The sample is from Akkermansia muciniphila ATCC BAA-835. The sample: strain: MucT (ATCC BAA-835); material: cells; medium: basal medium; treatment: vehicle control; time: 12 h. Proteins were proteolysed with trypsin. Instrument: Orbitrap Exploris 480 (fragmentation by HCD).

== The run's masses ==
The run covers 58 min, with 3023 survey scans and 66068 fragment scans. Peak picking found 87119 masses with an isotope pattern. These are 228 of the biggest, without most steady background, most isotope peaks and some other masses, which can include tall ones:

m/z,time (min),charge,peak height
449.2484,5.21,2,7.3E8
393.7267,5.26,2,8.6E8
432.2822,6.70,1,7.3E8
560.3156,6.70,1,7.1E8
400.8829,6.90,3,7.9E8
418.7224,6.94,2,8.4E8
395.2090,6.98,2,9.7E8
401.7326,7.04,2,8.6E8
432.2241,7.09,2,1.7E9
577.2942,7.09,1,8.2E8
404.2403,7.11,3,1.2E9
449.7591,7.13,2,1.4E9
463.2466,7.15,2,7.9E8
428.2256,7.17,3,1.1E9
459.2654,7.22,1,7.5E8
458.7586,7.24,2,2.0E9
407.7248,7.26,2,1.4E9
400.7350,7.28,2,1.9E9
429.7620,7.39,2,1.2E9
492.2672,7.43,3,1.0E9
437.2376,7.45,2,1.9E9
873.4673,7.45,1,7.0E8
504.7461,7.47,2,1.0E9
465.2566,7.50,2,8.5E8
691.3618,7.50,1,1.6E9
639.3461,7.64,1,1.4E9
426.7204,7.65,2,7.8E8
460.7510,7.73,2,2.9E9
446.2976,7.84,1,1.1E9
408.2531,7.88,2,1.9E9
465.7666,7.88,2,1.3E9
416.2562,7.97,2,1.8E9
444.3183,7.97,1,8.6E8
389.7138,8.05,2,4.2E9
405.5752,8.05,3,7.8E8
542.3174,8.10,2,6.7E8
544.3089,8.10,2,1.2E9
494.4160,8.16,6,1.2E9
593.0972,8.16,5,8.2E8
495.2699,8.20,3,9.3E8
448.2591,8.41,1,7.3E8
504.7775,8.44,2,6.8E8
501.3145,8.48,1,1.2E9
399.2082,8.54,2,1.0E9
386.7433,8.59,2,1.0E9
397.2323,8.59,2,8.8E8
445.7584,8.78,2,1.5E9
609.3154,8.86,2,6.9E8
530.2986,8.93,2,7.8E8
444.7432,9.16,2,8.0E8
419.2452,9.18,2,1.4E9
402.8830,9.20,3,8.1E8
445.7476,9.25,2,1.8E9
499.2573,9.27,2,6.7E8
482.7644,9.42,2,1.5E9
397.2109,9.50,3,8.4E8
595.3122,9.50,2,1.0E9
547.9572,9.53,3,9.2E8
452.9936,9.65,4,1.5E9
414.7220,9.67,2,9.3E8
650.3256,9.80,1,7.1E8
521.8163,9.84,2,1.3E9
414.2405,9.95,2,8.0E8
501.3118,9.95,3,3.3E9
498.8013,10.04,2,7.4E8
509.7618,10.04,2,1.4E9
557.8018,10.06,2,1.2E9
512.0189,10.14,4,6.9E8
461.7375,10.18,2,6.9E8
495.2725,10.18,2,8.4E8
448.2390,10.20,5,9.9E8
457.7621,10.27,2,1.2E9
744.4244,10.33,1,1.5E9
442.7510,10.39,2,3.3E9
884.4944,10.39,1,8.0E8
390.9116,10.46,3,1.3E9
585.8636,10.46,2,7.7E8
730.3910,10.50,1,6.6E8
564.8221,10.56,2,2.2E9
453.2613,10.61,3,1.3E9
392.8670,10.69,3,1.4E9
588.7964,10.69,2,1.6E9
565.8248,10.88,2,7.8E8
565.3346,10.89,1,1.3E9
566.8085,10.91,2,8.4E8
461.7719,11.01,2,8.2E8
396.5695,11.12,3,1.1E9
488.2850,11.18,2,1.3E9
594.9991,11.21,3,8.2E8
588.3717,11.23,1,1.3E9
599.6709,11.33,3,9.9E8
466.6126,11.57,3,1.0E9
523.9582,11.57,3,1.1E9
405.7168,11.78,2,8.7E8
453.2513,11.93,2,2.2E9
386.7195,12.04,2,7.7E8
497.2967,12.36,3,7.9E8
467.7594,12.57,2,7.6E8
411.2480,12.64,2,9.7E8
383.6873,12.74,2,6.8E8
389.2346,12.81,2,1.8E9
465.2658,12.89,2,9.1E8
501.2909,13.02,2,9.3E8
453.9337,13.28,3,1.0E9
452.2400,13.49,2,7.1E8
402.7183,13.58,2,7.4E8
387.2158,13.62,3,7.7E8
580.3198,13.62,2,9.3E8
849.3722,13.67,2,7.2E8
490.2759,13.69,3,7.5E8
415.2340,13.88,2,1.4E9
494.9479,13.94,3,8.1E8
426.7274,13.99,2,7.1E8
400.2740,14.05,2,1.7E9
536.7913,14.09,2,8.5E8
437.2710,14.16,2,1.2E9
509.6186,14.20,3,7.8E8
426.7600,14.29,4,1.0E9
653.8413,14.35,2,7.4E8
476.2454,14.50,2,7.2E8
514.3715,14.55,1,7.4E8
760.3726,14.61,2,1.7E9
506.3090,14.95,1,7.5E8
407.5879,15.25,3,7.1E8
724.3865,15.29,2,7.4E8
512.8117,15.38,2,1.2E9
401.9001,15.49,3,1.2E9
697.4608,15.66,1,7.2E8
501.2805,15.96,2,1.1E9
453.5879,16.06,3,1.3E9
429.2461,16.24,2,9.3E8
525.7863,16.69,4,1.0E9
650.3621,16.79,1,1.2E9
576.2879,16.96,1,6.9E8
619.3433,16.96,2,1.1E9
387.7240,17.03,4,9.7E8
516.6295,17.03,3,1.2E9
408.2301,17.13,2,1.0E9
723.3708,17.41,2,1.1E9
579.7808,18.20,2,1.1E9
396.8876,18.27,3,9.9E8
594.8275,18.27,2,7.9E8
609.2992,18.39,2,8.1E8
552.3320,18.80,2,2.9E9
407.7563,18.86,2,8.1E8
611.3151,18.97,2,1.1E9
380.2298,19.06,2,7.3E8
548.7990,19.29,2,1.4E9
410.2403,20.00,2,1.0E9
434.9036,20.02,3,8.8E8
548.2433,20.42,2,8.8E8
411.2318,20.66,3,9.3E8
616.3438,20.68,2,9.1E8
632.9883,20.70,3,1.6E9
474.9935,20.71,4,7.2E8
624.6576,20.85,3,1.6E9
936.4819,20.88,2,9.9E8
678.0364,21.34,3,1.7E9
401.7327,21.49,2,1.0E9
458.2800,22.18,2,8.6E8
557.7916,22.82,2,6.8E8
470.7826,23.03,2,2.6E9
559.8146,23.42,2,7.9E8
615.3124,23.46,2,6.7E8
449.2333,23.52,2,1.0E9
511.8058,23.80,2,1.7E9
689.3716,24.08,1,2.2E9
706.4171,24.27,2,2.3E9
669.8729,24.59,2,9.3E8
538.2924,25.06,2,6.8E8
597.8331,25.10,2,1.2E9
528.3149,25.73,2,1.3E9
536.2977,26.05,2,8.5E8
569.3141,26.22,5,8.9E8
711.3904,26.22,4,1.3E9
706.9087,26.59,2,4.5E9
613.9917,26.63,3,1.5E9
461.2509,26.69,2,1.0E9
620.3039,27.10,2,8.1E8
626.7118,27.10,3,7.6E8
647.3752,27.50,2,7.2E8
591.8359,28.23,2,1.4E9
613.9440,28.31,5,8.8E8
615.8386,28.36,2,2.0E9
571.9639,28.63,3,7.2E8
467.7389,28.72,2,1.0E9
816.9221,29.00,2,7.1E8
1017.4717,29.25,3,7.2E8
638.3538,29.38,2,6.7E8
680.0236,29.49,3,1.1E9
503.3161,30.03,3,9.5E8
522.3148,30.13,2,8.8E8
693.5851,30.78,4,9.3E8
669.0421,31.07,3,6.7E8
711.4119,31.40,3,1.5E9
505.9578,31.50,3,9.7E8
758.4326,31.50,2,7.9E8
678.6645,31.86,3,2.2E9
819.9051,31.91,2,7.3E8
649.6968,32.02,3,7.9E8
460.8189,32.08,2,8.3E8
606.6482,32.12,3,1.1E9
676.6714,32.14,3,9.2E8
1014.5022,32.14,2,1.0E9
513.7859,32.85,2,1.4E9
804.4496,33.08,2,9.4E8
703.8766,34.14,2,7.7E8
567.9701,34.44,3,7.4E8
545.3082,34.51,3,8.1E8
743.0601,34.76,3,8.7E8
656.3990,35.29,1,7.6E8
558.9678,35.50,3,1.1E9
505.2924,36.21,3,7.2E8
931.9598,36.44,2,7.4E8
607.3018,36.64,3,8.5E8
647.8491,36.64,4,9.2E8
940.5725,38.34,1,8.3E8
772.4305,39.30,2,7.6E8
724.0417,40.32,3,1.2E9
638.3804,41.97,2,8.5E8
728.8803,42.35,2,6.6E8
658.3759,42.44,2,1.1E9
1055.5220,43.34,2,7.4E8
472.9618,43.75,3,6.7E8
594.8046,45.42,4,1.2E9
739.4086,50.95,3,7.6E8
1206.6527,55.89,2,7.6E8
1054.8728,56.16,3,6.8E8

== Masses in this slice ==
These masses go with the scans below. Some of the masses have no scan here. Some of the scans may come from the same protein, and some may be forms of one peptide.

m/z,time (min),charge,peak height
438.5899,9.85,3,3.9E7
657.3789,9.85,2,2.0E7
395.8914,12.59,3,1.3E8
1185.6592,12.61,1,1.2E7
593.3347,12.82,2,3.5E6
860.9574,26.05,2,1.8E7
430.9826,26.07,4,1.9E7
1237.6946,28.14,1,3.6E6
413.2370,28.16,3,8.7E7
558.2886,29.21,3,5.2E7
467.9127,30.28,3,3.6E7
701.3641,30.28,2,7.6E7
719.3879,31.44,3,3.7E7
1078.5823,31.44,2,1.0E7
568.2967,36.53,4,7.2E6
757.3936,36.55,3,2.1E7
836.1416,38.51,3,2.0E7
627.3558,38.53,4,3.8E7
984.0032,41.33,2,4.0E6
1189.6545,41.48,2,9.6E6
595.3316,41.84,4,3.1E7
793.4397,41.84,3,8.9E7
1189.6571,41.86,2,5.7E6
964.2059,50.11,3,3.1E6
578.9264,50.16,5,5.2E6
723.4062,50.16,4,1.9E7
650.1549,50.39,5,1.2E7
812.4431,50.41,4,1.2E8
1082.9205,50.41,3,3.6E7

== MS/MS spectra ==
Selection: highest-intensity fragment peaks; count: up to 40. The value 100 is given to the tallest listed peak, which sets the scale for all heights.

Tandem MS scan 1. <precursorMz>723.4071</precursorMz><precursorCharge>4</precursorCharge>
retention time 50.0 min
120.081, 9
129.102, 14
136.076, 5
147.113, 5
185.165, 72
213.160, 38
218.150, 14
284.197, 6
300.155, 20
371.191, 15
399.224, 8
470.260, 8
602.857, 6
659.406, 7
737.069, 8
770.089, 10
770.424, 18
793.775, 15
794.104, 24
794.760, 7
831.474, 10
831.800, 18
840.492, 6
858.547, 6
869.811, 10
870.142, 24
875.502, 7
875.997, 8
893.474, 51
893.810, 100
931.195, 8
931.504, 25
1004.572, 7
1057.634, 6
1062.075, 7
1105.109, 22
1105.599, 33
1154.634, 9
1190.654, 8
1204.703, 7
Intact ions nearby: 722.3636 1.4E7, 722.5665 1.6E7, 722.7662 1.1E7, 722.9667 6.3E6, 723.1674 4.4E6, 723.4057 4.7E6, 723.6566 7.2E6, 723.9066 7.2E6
Candidate: VLADLAVSDEKAFDVIFAQAKKAIEAK (0.99)
From: Large ribosomal subunit protein bL20 (rplT, B2ULJ1)
Fragment assignments: 120.081 imm(F); 129.102 y1-H2O; 147.113 y1; 185.165 a2; 213.160 b2; 218.150 y2; 284.197 b3; 300.155 internal LAD; 371.191 internal ADLA; 399.224 b4; 602.857 y11^2; 659.406 y6; 737.069 y20^3; 770.089 y21^3; 770.424 y21^3 M+1; 793.775 y22^3; 794.104 y22^3 M+1; 831.474 y23^3; 858.547 y8; 869.811 y24^3; 870.142 y24^3 M+1; 875.502 y16^2; 875.997 y16^2 M+1; 893.474 y25^3; 893.810 y25^3 M+1; 931.195 y26^3; 1057.634 y10; 1105.109 y20^2; 1154.634 y21^2; 1204.703 y11

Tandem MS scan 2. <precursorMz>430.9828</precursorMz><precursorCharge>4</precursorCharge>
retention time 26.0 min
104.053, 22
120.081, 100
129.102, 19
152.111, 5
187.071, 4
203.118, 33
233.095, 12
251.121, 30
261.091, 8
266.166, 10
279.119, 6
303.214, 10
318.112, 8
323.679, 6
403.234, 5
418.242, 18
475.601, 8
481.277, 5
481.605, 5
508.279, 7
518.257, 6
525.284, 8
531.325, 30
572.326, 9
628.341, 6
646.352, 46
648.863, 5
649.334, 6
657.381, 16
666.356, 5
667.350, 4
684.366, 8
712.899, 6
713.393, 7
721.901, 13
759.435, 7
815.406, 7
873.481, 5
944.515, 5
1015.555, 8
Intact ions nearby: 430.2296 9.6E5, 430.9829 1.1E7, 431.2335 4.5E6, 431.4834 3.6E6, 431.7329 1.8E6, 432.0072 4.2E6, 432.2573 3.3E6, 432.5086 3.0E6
Candidate: FMEGLKAANIDLDRK (0.99)
From: Large ribosomal subunit protein bL20 (rplT, B2ULJ1)
Fragment assignments: 104.053 imm(M); 120.081 imm(F); 129.102 y1-H2O; 152.111 y2^2; 187.071 internal EG; 233.095 internal ME-CO; 251.121 a2; 261.091 internal ME; 266.166 y4^2; 279.119 b2; 303.214 y2; 318.112 internal MEG; 323.679 y5^2; 418.242 y3; 481.605 y13^3; 508.279 y9^2; 525.284 y14^3; 531.325 y4; 572.326 y10^2; 628.341 y5-H2O; 646.352 y5; 648.863 y12-NH3^2; 657.381 y12^2; 712.899 y13-H2O^2; 713.393 y13-NH3^2; 721.901 y13^2; 759.435 y6; 873.481 y7; 944.515 y8; 1015.555 y9

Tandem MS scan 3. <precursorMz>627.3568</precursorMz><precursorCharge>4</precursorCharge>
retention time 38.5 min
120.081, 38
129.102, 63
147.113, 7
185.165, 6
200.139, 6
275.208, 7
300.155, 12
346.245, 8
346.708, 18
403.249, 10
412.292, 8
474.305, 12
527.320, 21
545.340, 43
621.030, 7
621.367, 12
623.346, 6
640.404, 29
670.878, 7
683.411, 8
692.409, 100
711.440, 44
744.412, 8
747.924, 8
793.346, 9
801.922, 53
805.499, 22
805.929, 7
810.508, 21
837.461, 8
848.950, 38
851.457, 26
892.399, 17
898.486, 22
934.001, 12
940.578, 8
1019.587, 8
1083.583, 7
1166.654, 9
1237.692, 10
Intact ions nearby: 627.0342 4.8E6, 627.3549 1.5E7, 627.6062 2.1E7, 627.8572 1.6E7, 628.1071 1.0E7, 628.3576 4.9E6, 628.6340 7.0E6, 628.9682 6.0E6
Candidate: KVLADLAVSDEKAFDVIFAQAKK (0.99)
From: Large ribosomal subunit protein bL20 (rplT, B2ULJ1)
Fragment assignments: 120.081 imm(F); 129.102 y1-H2O; 147.113 y1; 200.139 internal KA; 275.208 y2; 300.155 internal LAD; 346.245 y3; 346.708 y6^2; 403.249 y7^2; 412.292 b4; 474.305 y4; 527.320 b5; 545.340 y5; 640.404 b6; 670.878 b13^2; 692.409 y6; 711.440 b7; 744.412 b14^2; 747.924 y13^2; 801.922 b15^2; 805.499 y7; 810.508 b8; 848.950 y15^2; 851.457 b16^2; 898.486 y16^2; 934.001 y17^2; 1019.587 y9; 1083.583 y20^2; 1166.654 y10; 1237.692 y11

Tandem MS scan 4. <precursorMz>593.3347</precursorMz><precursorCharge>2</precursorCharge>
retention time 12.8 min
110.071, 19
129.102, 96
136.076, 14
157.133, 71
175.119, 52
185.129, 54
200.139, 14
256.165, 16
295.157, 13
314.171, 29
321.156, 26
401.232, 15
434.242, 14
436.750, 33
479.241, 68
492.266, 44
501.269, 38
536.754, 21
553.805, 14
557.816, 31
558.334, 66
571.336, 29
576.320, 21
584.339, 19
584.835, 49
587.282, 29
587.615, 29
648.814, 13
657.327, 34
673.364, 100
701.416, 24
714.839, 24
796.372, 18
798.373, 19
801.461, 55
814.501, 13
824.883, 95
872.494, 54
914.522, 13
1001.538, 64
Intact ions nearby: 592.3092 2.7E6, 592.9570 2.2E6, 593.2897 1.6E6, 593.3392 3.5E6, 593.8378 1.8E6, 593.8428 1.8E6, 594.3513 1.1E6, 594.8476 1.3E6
Candidate: AIEAKDGAALRA (0.99)
From: Large ribosomal subunit protein bL20 (rplT, B2ULJ1)
Fragment assignments: 157.133 a2; 185.129 b2; 200.139 internal AK; 256.165 internal AAL; 314.171 b3; 401.232 y8^2; 436.750 y9^2; 492.266 y10-H2O^2; 501.269 y10^2; 557.816 y11^2; 558.334 y6; 673.364 y7; 801.461 y8; 872.494 y9; 1001.538 y10

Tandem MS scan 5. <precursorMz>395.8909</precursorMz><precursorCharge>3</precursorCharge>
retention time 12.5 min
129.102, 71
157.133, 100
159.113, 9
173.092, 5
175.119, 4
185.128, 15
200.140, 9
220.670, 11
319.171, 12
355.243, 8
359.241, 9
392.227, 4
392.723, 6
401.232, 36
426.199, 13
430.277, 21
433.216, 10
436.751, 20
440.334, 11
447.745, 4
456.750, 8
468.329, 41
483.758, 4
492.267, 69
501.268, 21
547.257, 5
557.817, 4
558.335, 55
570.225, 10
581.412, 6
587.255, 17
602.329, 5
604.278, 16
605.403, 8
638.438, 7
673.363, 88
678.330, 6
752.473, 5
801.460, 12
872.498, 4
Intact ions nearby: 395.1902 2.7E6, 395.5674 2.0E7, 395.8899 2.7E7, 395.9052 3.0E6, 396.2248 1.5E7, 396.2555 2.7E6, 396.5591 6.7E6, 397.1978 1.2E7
Same neutral mass as scan 4, in a different charge state and at about the same time. Recurring here: that scan's y6, y7, y8, y8^2, y9, y9^2, y10^2 and y11^2.
Candidate: AIEAKDGAALRA (0.98)
From: Large ribosomal subunit protein bL20 (rplT, B2ULJ1)
Fragment assignments: 157.133 a2; 185.128 b2; 200.140 internal AK; 359.241 y3; 392.227 y8-H2O^2; 392.723 y8-NH3^2; 401.232 y8^2; 430.277 y4; 436.751 y9^2; 492.267 y10-H2O^2; 501.268 y10^2; 557.817 y11^2; 558.335 y6; 673.363 y7; 801.460 y8; 872.498 y9
Probably mixed in: VRVIIGNNGSR (3+), giving 175.119 y1; 319.171 y3; 355.243 b3; 433.216 y4; 468.329 b4; 547.257 y5; 581.412 b5; 604.278 y6; 638.438 b6; 752.473 b7

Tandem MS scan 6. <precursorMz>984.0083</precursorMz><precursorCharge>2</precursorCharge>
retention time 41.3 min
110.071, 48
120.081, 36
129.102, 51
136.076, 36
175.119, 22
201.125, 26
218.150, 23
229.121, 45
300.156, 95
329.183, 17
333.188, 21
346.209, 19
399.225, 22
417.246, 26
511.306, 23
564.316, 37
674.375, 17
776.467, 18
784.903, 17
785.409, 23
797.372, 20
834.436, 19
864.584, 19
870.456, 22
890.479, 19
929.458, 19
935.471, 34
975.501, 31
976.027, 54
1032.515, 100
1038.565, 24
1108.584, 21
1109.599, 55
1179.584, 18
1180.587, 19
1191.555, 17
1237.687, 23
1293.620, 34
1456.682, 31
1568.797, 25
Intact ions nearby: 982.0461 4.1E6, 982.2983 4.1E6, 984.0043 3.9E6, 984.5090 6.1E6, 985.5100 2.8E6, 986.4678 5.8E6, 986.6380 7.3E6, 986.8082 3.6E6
Candidate: DLAVSDEKAFDVIFAQAK (0.99)
From: Large ribosomal subunit protein bL20 (rplT, B2ULJ1)
Fragment assignments: 120.081 imm(F); 129.102 y1-H2O; 201.125 a2; 218.150 y2; 229.121 b2; 300.156 b3; 329.183 y3-NH3; 346.209 y3; 399.225 b4; 417.246 y4; 564.316 y5; 776.467 y7; 784.903 y14^2; 785.409 y14^2 M+1; 834.436 y15^2; 929.458 b9; 975.501 p-NH3^2; 1038.565 y9; 1109.599 y10; 1191.555 b11; 1237.687 y11; 1568.797 y14

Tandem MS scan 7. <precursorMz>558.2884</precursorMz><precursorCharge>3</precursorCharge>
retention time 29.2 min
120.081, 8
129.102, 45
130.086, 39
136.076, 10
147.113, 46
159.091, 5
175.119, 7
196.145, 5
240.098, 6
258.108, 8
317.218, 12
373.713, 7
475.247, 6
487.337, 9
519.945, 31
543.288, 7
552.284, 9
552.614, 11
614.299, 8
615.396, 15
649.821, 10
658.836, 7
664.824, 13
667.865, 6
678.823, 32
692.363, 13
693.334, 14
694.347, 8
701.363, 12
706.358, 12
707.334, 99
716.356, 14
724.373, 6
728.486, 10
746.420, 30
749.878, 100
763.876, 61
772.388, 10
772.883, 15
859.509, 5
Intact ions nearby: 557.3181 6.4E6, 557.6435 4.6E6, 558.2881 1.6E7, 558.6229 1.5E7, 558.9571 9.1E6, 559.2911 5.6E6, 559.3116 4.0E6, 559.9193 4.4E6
Candidate: DRGLTYSRFMEGLK (0.99)
From: Large ribosomal subunit protein bL20 (rplT, B2ULJ1)
Fragment assignments: 120.081 imm(F); 129.102 y1-H2O; 130.086 y1-NH3; 136.076 imm(Y); 147.113 y1; 317.218 y3; 475.247 b8^2; 519.945 y13^3; 543.288 b5; 552.284 p-H2O^3; 552.614 p-NH3^3; 614.299 b10^2; 678.823 b11^2; 692.363 y12-H2O^2; 701.363 y12^2; 706.358 b6; 707.334 b12^2; 724.373 y6; 763.876 b13^2

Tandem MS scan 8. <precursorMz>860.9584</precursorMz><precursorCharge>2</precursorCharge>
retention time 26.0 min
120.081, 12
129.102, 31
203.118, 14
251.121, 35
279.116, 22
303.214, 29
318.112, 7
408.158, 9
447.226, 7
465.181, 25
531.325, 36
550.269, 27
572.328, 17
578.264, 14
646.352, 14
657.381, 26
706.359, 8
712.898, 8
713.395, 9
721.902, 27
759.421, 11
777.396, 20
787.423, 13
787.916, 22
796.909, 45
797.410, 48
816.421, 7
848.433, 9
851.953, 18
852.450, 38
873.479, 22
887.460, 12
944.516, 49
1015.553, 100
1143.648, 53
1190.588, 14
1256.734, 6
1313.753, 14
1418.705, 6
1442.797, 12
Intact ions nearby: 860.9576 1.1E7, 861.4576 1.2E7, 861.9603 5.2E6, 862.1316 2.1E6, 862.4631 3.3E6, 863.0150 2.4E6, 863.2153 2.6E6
The same neutral mass as scan 2, at another charge and at about the same time. The peaks in common include that scan's y4, y5, y7, y8, y9, y10^2, y12^2 and y13^2.
Candidate: FMEGLKAANIDLDRK (0.99)
From: Large ribosomal subunit protein bL20 (rplT, B2ULJ1)
Fragment assignments: 120.081 imm(F); 129.102 y1-H2O; 251.121 a2; 279.116 b2; 303.214 y2; 318.112 internal MEG; 408.158 b3; 465.181 b4; 531.325 y4; 550.269 a5; 572.328 y10^2; 578.264 b5; 646.352 y5; 657.381 y12^2; 706.359 b6; 712.898 y13-H2O^2; 713.395 y13-NH3^2; 721.902 y13^2; 777.396 b7; 787.423 y14^2; 848.433 b8; 851.953 p-H2O^2; 852.450 p-NH3^2; 873.479 y7; 944.516 y8; 1015.553 y9; 1143.648 y10; 1190.588 b11; 1256.734 y11; 1313.753 y12; 1418.705 b13; 1442.797 y13

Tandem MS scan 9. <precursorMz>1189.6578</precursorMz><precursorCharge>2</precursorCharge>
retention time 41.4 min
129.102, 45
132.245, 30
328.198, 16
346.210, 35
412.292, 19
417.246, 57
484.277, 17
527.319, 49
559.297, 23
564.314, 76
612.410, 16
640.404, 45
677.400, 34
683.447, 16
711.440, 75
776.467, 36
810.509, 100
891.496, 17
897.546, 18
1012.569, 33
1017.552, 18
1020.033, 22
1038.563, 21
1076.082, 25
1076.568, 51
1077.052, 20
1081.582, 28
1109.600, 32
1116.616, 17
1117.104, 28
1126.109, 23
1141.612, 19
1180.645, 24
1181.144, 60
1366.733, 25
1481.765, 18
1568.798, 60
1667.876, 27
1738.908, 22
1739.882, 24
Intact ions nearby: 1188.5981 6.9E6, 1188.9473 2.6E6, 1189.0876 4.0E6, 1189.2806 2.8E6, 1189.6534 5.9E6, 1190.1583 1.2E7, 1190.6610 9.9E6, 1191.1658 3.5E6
Relative to scan 3, the neutral mass is about 128.10 Da lighter. The peaks in common include that scan's b4, b5, b6, b7 and b8. Shifted by that mass: that scan's y4 to 346.210 (y3 here), y5 to 417.246 (y4 here), y6 to 564.314 (y5 here), y7 to 677.400 (y6 here), y9 to 891.496 (y8 here).
Candidate: KVLADLAVSDEKAFDVIFAQAK (0.99)
From: Large ribosomal subunit protein bL20 (rplT, B2ULJ1)
Fragment assignments: 129.102 y1-H2O; 328.198 y3-H2O; 346.210 y3; 412.292 b4; 417.246 y4; 527.319 b5; 564.314 y5; 612.410 a6; 640.404 b6; 677.400 y6; 683.447 a7; 711.440 b7; 776.467 y7; 810.509 b8; 891.496 y8; 897.546 b9; 1012.569 b10; 1038.563 y9; 1076.082 y20^2; 1109.600 y10; 1141.612 b11; 1180.645 p-H2O^2; 1181.144 p-NH3^2; 1366.733 y12; 1481.765 y13; 1568.798 y14; 1667.876 y15; 1738.908 y16

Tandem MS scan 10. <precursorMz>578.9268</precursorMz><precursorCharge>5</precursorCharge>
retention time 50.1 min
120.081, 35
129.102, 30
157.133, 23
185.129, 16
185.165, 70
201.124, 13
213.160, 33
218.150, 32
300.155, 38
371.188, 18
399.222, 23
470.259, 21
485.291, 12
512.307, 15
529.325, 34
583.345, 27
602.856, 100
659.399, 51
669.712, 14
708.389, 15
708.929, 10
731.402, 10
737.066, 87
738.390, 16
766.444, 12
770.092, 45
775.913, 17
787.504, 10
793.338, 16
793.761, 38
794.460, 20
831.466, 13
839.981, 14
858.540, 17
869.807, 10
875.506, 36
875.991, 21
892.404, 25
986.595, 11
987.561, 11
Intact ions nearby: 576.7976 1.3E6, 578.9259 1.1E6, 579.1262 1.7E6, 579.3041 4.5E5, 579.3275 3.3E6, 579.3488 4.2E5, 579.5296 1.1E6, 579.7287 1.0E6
The same neutral mass as scan 1, at another charge and at about the same time. The peaks in common include scan 1's y8, y11^2, y16^2, y20^3, y21^3, y22^3, y23^3 and y24^3.
Candidate: VLADLAVSDEKAFDVIFAQAKKAIEAK (0.99)
From: Large ribosomal subunit protein bL20 (rplT, B2ULJ1)
Fragment assignments: 120.081 imm(F); 129.102 y1-H2O; 157.133 internal LA-CO; 185.129 internal LA; 185.165 a2; 201.124 y2-NH3; 213.160 b2; 218.150 y2; 300.155 internal LAD; 399.222 b4; 485.291 y9-NH3^2; 512.307 b5; 529.325 y10^2; 583.345 b6; 602.856 y11^2; 659.399 y6; 669.712 y18^3; 708.929 y13^2; 737.066 y20^3; 766.444 y14^2; 770.092 y21^3; 787.504 y7; 793.761 y22^3; 831.466 y23^3; 839.981 y15^2; 858.540 y8; 869.807 y24^3; 875.506 y16^2; 986.595 y9

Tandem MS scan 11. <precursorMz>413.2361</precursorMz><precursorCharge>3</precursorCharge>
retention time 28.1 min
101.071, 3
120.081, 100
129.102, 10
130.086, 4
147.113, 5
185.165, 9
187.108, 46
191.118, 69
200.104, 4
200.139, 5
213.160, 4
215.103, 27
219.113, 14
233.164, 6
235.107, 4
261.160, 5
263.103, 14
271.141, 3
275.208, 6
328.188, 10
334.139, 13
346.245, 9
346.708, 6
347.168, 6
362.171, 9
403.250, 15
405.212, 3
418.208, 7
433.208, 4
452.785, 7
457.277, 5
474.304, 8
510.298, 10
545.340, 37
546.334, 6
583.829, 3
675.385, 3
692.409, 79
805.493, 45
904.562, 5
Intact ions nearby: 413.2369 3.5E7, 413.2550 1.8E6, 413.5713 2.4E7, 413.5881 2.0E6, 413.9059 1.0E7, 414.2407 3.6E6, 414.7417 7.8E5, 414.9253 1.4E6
Against scan 3, the neutral mass is about 1268.71 Da lighter. The peaks in common include scan 3's y2, y3, y4, y5, y6, y6^2, y7 and y7^2.
Candidate: AFDVIFAQAKK (0.99)
From: Large ribosomal subunit protein bL20 (rplT, B2ULJ1)
Fragment assignments: 101.071 imm(Q); 120.081 imm(F); 129.102 y1-H2O; 130.086 y1-NH3; 147.113 y1; 185.165 internal VI-CO; 187.108 internal DV-CO; 191.118 a2; 200.104 internal AQ; 200.139 internal AK; 213.160 internal VI; 215.103 internal DV; 219.113 b2; 233.164 internal IF-CO; 235.107 internal FD-CO; 261.160 internal IF; 263.103 internal FD; 271.141 internal AQA; 275.208 y2; 328.188 internal DVI; 334.139 b3; 346.245 y3; 346.708 y6^2; 362.171 internal FDV; 403.250 y7^2; 405.212 a4; 418.208 internal FAQA; 433.208 b4; 452.785 y8^2; 457.277 y4-NH3; 474.304 y4; 510.298 y9^2; 545.340 y5; 583.829 y10^2; 675.385 y6-NH3; 692.409 y6; 805.493 y7; 904.562 y8

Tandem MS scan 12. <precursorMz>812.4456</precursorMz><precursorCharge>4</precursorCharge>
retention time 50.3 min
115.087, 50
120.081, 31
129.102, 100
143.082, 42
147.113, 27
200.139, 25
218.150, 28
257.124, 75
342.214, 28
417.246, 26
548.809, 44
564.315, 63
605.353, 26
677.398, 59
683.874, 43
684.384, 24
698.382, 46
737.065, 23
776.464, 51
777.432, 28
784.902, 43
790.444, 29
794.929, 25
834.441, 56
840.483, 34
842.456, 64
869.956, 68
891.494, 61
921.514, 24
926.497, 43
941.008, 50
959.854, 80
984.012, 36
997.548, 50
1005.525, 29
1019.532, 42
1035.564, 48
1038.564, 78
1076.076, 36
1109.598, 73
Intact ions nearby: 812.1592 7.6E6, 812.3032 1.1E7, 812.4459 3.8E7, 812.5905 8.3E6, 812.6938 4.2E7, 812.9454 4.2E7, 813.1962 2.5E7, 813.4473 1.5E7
Against scan 9, this peptide measures about 868.45 Da heavier. Recurring here: scan 9's y4, y5, y6, y7, y8, y9, y10 and y20^2.
Candidate: AANIDLDRKVLADLAVSDEKAFDVIFAQAK (0.99)
From: Large ribosomal subunit protein bL20 (rplT, B2ULJ1)
Fragment assignments: 115.087 a2; 120.081 imm(F); 129.102 y1-H2O; 143.082 b2; 147.113 y1; 200.139 y2-H2O; 218.150 y2; 257.124 b3; 417.246 y4; 548.809 b10^2; 564.315 y5; 605.353 b11^2; 677.398 y6; 683.874 y12^2; 698.382 b13^2; 737.065 b21^3; 776.464 y7; 784.902 y14^2; 790.444 b15^2; 834.441 y15^2; 869.956 y16^2; 891.494 y8; 921.514 y25^3; 926.497 y17^2; 941.008 b18^2; 959.854 y26^3; 984.012 y18^2; 997.548 b9; 1005.525 b19^2; 1019.532 y19^2; 1035.564 y28^3; 1038.564 y9; 1076.076 y20^2; 1109.598 y10

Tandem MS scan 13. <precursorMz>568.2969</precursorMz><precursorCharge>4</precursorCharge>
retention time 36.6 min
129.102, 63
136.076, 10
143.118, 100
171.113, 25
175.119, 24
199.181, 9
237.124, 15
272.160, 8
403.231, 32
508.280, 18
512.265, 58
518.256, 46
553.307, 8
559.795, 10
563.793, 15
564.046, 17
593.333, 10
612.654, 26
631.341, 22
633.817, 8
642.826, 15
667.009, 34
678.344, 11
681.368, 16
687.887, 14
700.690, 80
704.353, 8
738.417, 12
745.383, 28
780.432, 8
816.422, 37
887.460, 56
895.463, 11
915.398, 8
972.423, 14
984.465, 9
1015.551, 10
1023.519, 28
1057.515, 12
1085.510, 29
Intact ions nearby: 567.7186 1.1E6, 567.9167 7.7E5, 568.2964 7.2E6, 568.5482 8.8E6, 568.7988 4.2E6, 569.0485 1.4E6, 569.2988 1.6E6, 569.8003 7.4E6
Candidate: GLTYSRFMEGLKAANIDLDR (0.99)
From: Large ribosomal subunit protein bL20 (rplT, B2ULJ1)
Fragment assignments: 136.076 imm(Y); 143.118 a2; 171.113 b2; 175.119 y1; 272.160 b3; 403.231 y3; 508.280 y9^2; 518.256 y4; 563.793 p-H2O^4; 564.046 p-NH3^4; 593.333 y11^2; 612.654 y16^3; 631.341 y5; 667.009 y17^3; 700.690 y18^3; 745.383 y6; 816.422 y7; 887.460 y8; 1015.551 y9; 1057.515 a9; 1085.510 b9

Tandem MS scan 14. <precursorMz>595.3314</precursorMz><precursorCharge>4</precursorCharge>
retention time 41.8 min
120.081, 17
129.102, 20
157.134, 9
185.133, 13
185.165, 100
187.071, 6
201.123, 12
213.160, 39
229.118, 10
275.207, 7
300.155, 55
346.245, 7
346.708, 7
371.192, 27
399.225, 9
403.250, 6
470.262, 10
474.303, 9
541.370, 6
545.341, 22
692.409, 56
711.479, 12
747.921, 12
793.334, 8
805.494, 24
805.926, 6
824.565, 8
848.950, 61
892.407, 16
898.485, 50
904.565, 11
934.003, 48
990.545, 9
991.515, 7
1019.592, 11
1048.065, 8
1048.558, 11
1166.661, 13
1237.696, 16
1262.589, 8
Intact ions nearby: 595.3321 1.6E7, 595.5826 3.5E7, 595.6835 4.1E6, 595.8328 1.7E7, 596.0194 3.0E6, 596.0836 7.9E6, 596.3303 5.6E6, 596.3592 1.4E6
Against scan 3, this peptide measures about 128.10 Da lighter. Recurring here: scan 3's y7^2, y9, y10, y11, y13^2, y15^2, y16^2 and y17^2. Moved by the same mass: scan 3's b5 to 399.225 (b4 here).
Candidate: VLADLAVSDEKAFDVIFAQAKK (0.99)
From: Large ribosomal subunit protein bL20 (rplT, B2ULJ1)
Fragment assignments: 120.081 imm(F); 129.102 y1-H2O; 185.165 a2; 187.071 internal AD; 201.123 internal DL-CO; 213.160 b2; 229.118 internal DL; 275.207 y2; 300.155 internal LAD; 346.245 y3; 346.708 y6^2; 371.192 internal ADLA; 399.225 b4; 403.250 y7^2; 474.303 y4; 545.341 y5; 692.409 y6; 747.921 y13^2; 805.494 y7; 848.950 y15^2; 898.485 y16^2; 904.565 y8; 934.003 y17^2; 990.545 y18^2; 1019.592 y9; 1048.065 y19^2; 1048.558 y19^2 M+1; 1166.661 y10; 1237.696 y11

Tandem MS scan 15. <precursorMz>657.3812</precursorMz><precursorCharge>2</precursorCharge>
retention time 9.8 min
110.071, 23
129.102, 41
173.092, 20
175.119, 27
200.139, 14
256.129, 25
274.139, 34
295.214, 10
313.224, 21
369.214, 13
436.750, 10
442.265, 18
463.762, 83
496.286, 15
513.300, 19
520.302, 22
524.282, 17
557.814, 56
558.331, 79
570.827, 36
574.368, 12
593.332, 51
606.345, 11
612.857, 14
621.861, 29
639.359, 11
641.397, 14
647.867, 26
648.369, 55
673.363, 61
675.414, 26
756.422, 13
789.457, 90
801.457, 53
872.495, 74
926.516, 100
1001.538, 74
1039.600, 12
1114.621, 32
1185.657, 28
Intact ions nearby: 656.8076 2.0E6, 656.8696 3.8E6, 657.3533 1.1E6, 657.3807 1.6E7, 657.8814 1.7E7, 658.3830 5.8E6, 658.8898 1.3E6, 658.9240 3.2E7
Compared with scan 4, this peptide measures about 128.09 Da heavier. Shared peaks include that scan's y6, y7, y8, y9, y9^2, y10 and y11^2. Moved by the same mass: scan 4's b2 to 313.224 (b3 here), b3 to 442.265 (b4 here).
Candidate: KAIEAKDGAALRA (0.99)
From: Large ribosomal subunit protein bL20 (rplT, B2ULJ1)
Fragment assignments: 200.139 b2; 295.214 b3-H2O; 313.224 b3; 436.750 y9^2; 442.265 b4; 513.300 b5; 557.814 y11^2; 558.331 y6; 593.332 y12^2; 612.857 b12^2; 641.397 b6; 648.369 p-H2O^2; 673.363 y7; 756.422 b7; 801.457 y8; 872.495 y9; 1001.538 y10; 1114.621 y11; 1185.657 y12

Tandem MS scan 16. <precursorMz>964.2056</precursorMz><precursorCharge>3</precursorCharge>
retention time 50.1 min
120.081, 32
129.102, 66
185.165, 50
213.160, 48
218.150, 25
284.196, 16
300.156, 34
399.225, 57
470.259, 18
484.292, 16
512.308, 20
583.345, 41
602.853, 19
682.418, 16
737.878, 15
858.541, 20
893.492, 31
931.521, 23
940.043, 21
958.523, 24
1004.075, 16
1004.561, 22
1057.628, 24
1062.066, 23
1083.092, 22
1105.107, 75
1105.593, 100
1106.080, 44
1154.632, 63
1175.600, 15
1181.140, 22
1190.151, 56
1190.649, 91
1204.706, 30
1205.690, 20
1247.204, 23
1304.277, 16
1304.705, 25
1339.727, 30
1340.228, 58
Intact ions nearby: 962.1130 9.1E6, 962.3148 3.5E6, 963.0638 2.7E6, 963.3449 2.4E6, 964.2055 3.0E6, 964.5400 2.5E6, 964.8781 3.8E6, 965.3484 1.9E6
Same neutral mass as scan 10, at another charge and at about the same time. Recurring here: scan 10's b2, b4, b5, b6, y2, y8 and y11^2.
Candidate: VLADLAVSDEKAFDVIFAQAKKAIEAK (0.90)
From: Large ribosomal subunit protein bL20 (rplT, B2ULJ1)
Fragment assignments: 120.081 imm(F); 129.102 y1-H2O; 185.165 a2; 213.160 b2; 218.150 y2; 284.196 b3; 300.156 internal LAD; 399.225 b4; 512.308 b5; 583.345 b6; 602.853 y11^2; 682.418 b7; 737.878 b14^2; 858.541 y8; 893.492 y25^3; 958.523 p-NH3^3; 1004.075 y18^2; 1057.628 y10; 1105.107 y20^2; 1154.632 y21^2; 1181.140 y22-H2O^2; 1190.151 y22^2; 1190.649 y22^2 M+1; 1204.706 y11; 1339.727 y25^2; 1340.228 y25^2 M+1

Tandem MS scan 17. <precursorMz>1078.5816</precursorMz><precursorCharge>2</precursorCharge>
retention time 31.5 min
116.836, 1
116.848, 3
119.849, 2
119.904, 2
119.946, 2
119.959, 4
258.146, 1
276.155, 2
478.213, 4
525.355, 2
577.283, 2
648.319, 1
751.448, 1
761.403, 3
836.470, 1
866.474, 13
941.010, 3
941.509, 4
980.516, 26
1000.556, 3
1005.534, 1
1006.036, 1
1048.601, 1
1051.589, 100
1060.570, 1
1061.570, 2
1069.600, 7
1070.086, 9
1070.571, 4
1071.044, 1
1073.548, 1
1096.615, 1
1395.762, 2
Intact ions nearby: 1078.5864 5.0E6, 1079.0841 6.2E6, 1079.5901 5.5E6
Candidate: AANIDLDRKVLADLAVSDEK (0.90)
From: Large ribosomal subunit protein bL20 (rplT, B2ULJ1)
Fragment assignments: 258.146 y2-H2O; 276.155 y2; 478.213 y4; 577.283 y5; 648.319 y6; 761.403 y7; 836.470 y15^2; 941.010 b18^2; 941.509 y17-H2O^2; 980.516 b9-NH3; 1005.534 b19^2; 1006.036 b19^2 M+1; 1060.570 y10; 1061.570 y10 M+1; 1070.086 p-NH3^2; 1096.615 b10; 1395.762 b13

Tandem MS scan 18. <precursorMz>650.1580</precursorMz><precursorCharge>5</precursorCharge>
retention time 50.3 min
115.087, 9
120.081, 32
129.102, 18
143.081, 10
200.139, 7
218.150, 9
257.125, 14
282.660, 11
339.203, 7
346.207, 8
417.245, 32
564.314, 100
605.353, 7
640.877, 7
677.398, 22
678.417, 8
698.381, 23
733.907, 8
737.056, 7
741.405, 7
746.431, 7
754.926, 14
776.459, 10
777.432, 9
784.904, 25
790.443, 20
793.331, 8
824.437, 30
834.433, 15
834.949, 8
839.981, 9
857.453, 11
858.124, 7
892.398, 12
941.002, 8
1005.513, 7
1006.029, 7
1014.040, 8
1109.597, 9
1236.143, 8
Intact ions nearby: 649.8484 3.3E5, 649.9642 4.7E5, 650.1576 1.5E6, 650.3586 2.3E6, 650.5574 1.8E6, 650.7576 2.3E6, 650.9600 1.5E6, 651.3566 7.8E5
Same neutral mass as scan 12, in a different charge state and at about the same time. Shared peaks include scan 12's y2, y4, y5, y6, y7, y10, y14^2 and y15^2.
Candidate: AANIDLDRKVLADLAVSDEKAFDVIFAQAK (0.99)
From: Large ribosomal subunit protein bL20 (rplT, B2ULJ1)
Fragment assignments: 115.087 a2; 120.081 imm(F); 129.102 y1-H2O; 143.081 b2; 200.139 y2-H2O; 218.150 y2; 257.125 b3; 282.660 y5^2; 339.203 y6^2; 346.207 y3; 417.245 y4; 564.314 y5; 605.353 b11^2; 640.877 b12^2; 677.398 y6; 698.381 b13^2; 737.056 b21^3; 754.926 b14^2; 776.459 y7; 784.904 y14^2; 790.443 b15^2; 824.437 b23^3; 834.433 y15^2; 839.981 b16^2; 857.453 b24^3; 941.002 b18^2; 1005.513 b19^2; 1109.597 y10; 1236.143 b23^2

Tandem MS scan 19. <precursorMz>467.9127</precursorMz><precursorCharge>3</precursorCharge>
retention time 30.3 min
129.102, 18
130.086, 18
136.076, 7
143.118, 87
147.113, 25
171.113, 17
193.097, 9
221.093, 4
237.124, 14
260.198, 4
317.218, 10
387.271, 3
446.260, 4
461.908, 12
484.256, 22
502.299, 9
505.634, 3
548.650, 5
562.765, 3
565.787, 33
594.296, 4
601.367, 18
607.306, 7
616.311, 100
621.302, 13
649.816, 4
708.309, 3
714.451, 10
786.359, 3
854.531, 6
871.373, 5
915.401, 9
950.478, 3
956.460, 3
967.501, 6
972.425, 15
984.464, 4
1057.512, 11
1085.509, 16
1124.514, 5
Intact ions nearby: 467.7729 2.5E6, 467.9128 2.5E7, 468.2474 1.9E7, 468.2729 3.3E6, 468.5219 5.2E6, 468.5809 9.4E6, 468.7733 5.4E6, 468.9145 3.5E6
Relative to scan 7, this peptide measures about 271.13 Da lighter. Recurring here: scan 7's y1 and y3. Shifted by that mass, divided by the ion's charge: that scan's y12^2 to 565.787 (y9^2 here).
Candidate: GLTYSRFMEGLK (0.99)
From: Large ribosomal subunit protein bL20 (rplT, B2ULJ1)
Fragment assignments: 129.102 y1-H2O; 130.086 y1-NH3; 136.076 imm(Y); 143.118 a2; 147.113 y1; 171.113 b2; 260.198 y2; 317.218 y3; 446.260 y4; 461.908 p-H2O^3; 484.256 y8^2; 562.765 b10-H2O^2; 565.787 y9^2; 607.306 y10-H2O^2; 616.311 y10^2; 950.478 y8-NH3; 956.460 b8; 967.501 y8; 1057.512 a9; 1085.509 b9; 1124.514 b10-H2O
Probably mixed in: GYIVDLVR (2+), giving 221.093 b2; 387.271 y3; 502.299 y4; 601.367 y5; 714.451 y6

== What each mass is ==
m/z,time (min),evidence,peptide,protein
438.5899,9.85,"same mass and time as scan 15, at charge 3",KAIEAKDGAALRA,rplT
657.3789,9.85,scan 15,KAIEAKDGAALRA,rplT
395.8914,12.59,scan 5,AIEAKDGAALRA,rplT
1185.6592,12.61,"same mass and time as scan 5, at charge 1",AIEAKDGAALRA,rplT
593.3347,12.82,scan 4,AIEAKDGAALRA,rplT
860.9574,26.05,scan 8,FMEGLKAANIDLDRK,rplT
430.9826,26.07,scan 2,FMEGLKAANIDLDRK,rplT
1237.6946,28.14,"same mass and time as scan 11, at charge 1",AFDVIFAQAKK,rplT
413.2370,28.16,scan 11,AFDVIFAQAKK,rplT
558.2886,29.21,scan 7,DRGLTYSRFMEGLK,rplT
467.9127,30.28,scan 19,GLTYSRFMEGLK,rplT
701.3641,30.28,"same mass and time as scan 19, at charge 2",GLTYSRFMEGLK,rplT
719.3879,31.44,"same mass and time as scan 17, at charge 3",AANIDLDRKVLADLAVSDEK,rplT
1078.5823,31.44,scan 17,AANIDLDRKVLADLAVSDEK,rplT
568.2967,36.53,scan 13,GLTYSRFMEGLKAANIDLDR,rplT
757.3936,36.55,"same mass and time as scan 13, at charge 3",GLTYSRFMEGLKAANIDLDR,rplT
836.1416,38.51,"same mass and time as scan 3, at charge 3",KVLADLAVSDEKAFDVIFAQAKK,rplT
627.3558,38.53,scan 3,KVLADLAVSDEKAFDVIFAQAKK,rplT
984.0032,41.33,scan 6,DLAVSDEKAFDVIFAQAK,rplT
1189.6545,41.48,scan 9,KVLADLAVSDEKAFDVIFAQAK,rplT
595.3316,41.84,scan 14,VLADLAVSDEKAFDVIFAQAKK,rplT
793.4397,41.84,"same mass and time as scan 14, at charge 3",VLADLAVSDEKAFDVIFAQAKK,rplT
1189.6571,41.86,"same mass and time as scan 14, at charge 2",VLADLAVSDEKAFDVIFAQAKK,rplT
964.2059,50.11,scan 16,VLADLAVSDEKAFDVIFAQAKKAIEAK,rplT
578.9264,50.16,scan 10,VLADLAVSDEKAFDVIFAQAKKAIEAK,rplT
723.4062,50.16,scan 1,VLADLAVSDEKAFDVIFAQAKKAIEAK,rplT
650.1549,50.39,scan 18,AANIDLDRKVLADLAVSDEKAFDVIFAQAK,rplT
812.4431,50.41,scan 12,AANIDLDRKVLADLAVSDEKAFDVIFAQAK,rplT
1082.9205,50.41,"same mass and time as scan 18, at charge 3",AANIDLDRKVLADLAVSDEKAFDVIFAQAK,rplT

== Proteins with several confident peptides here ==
- Scans 1, 2, 3, 4, 5, 6, 7, 8, 9, 10, 11, 12, 13, 14, 15, 16, 17, 18 and 19: 14 peptides of Large ribosomal subunit protein bL20 (rplT, B2ULJ1). These scans cover residues 71-127 of its 127 residues.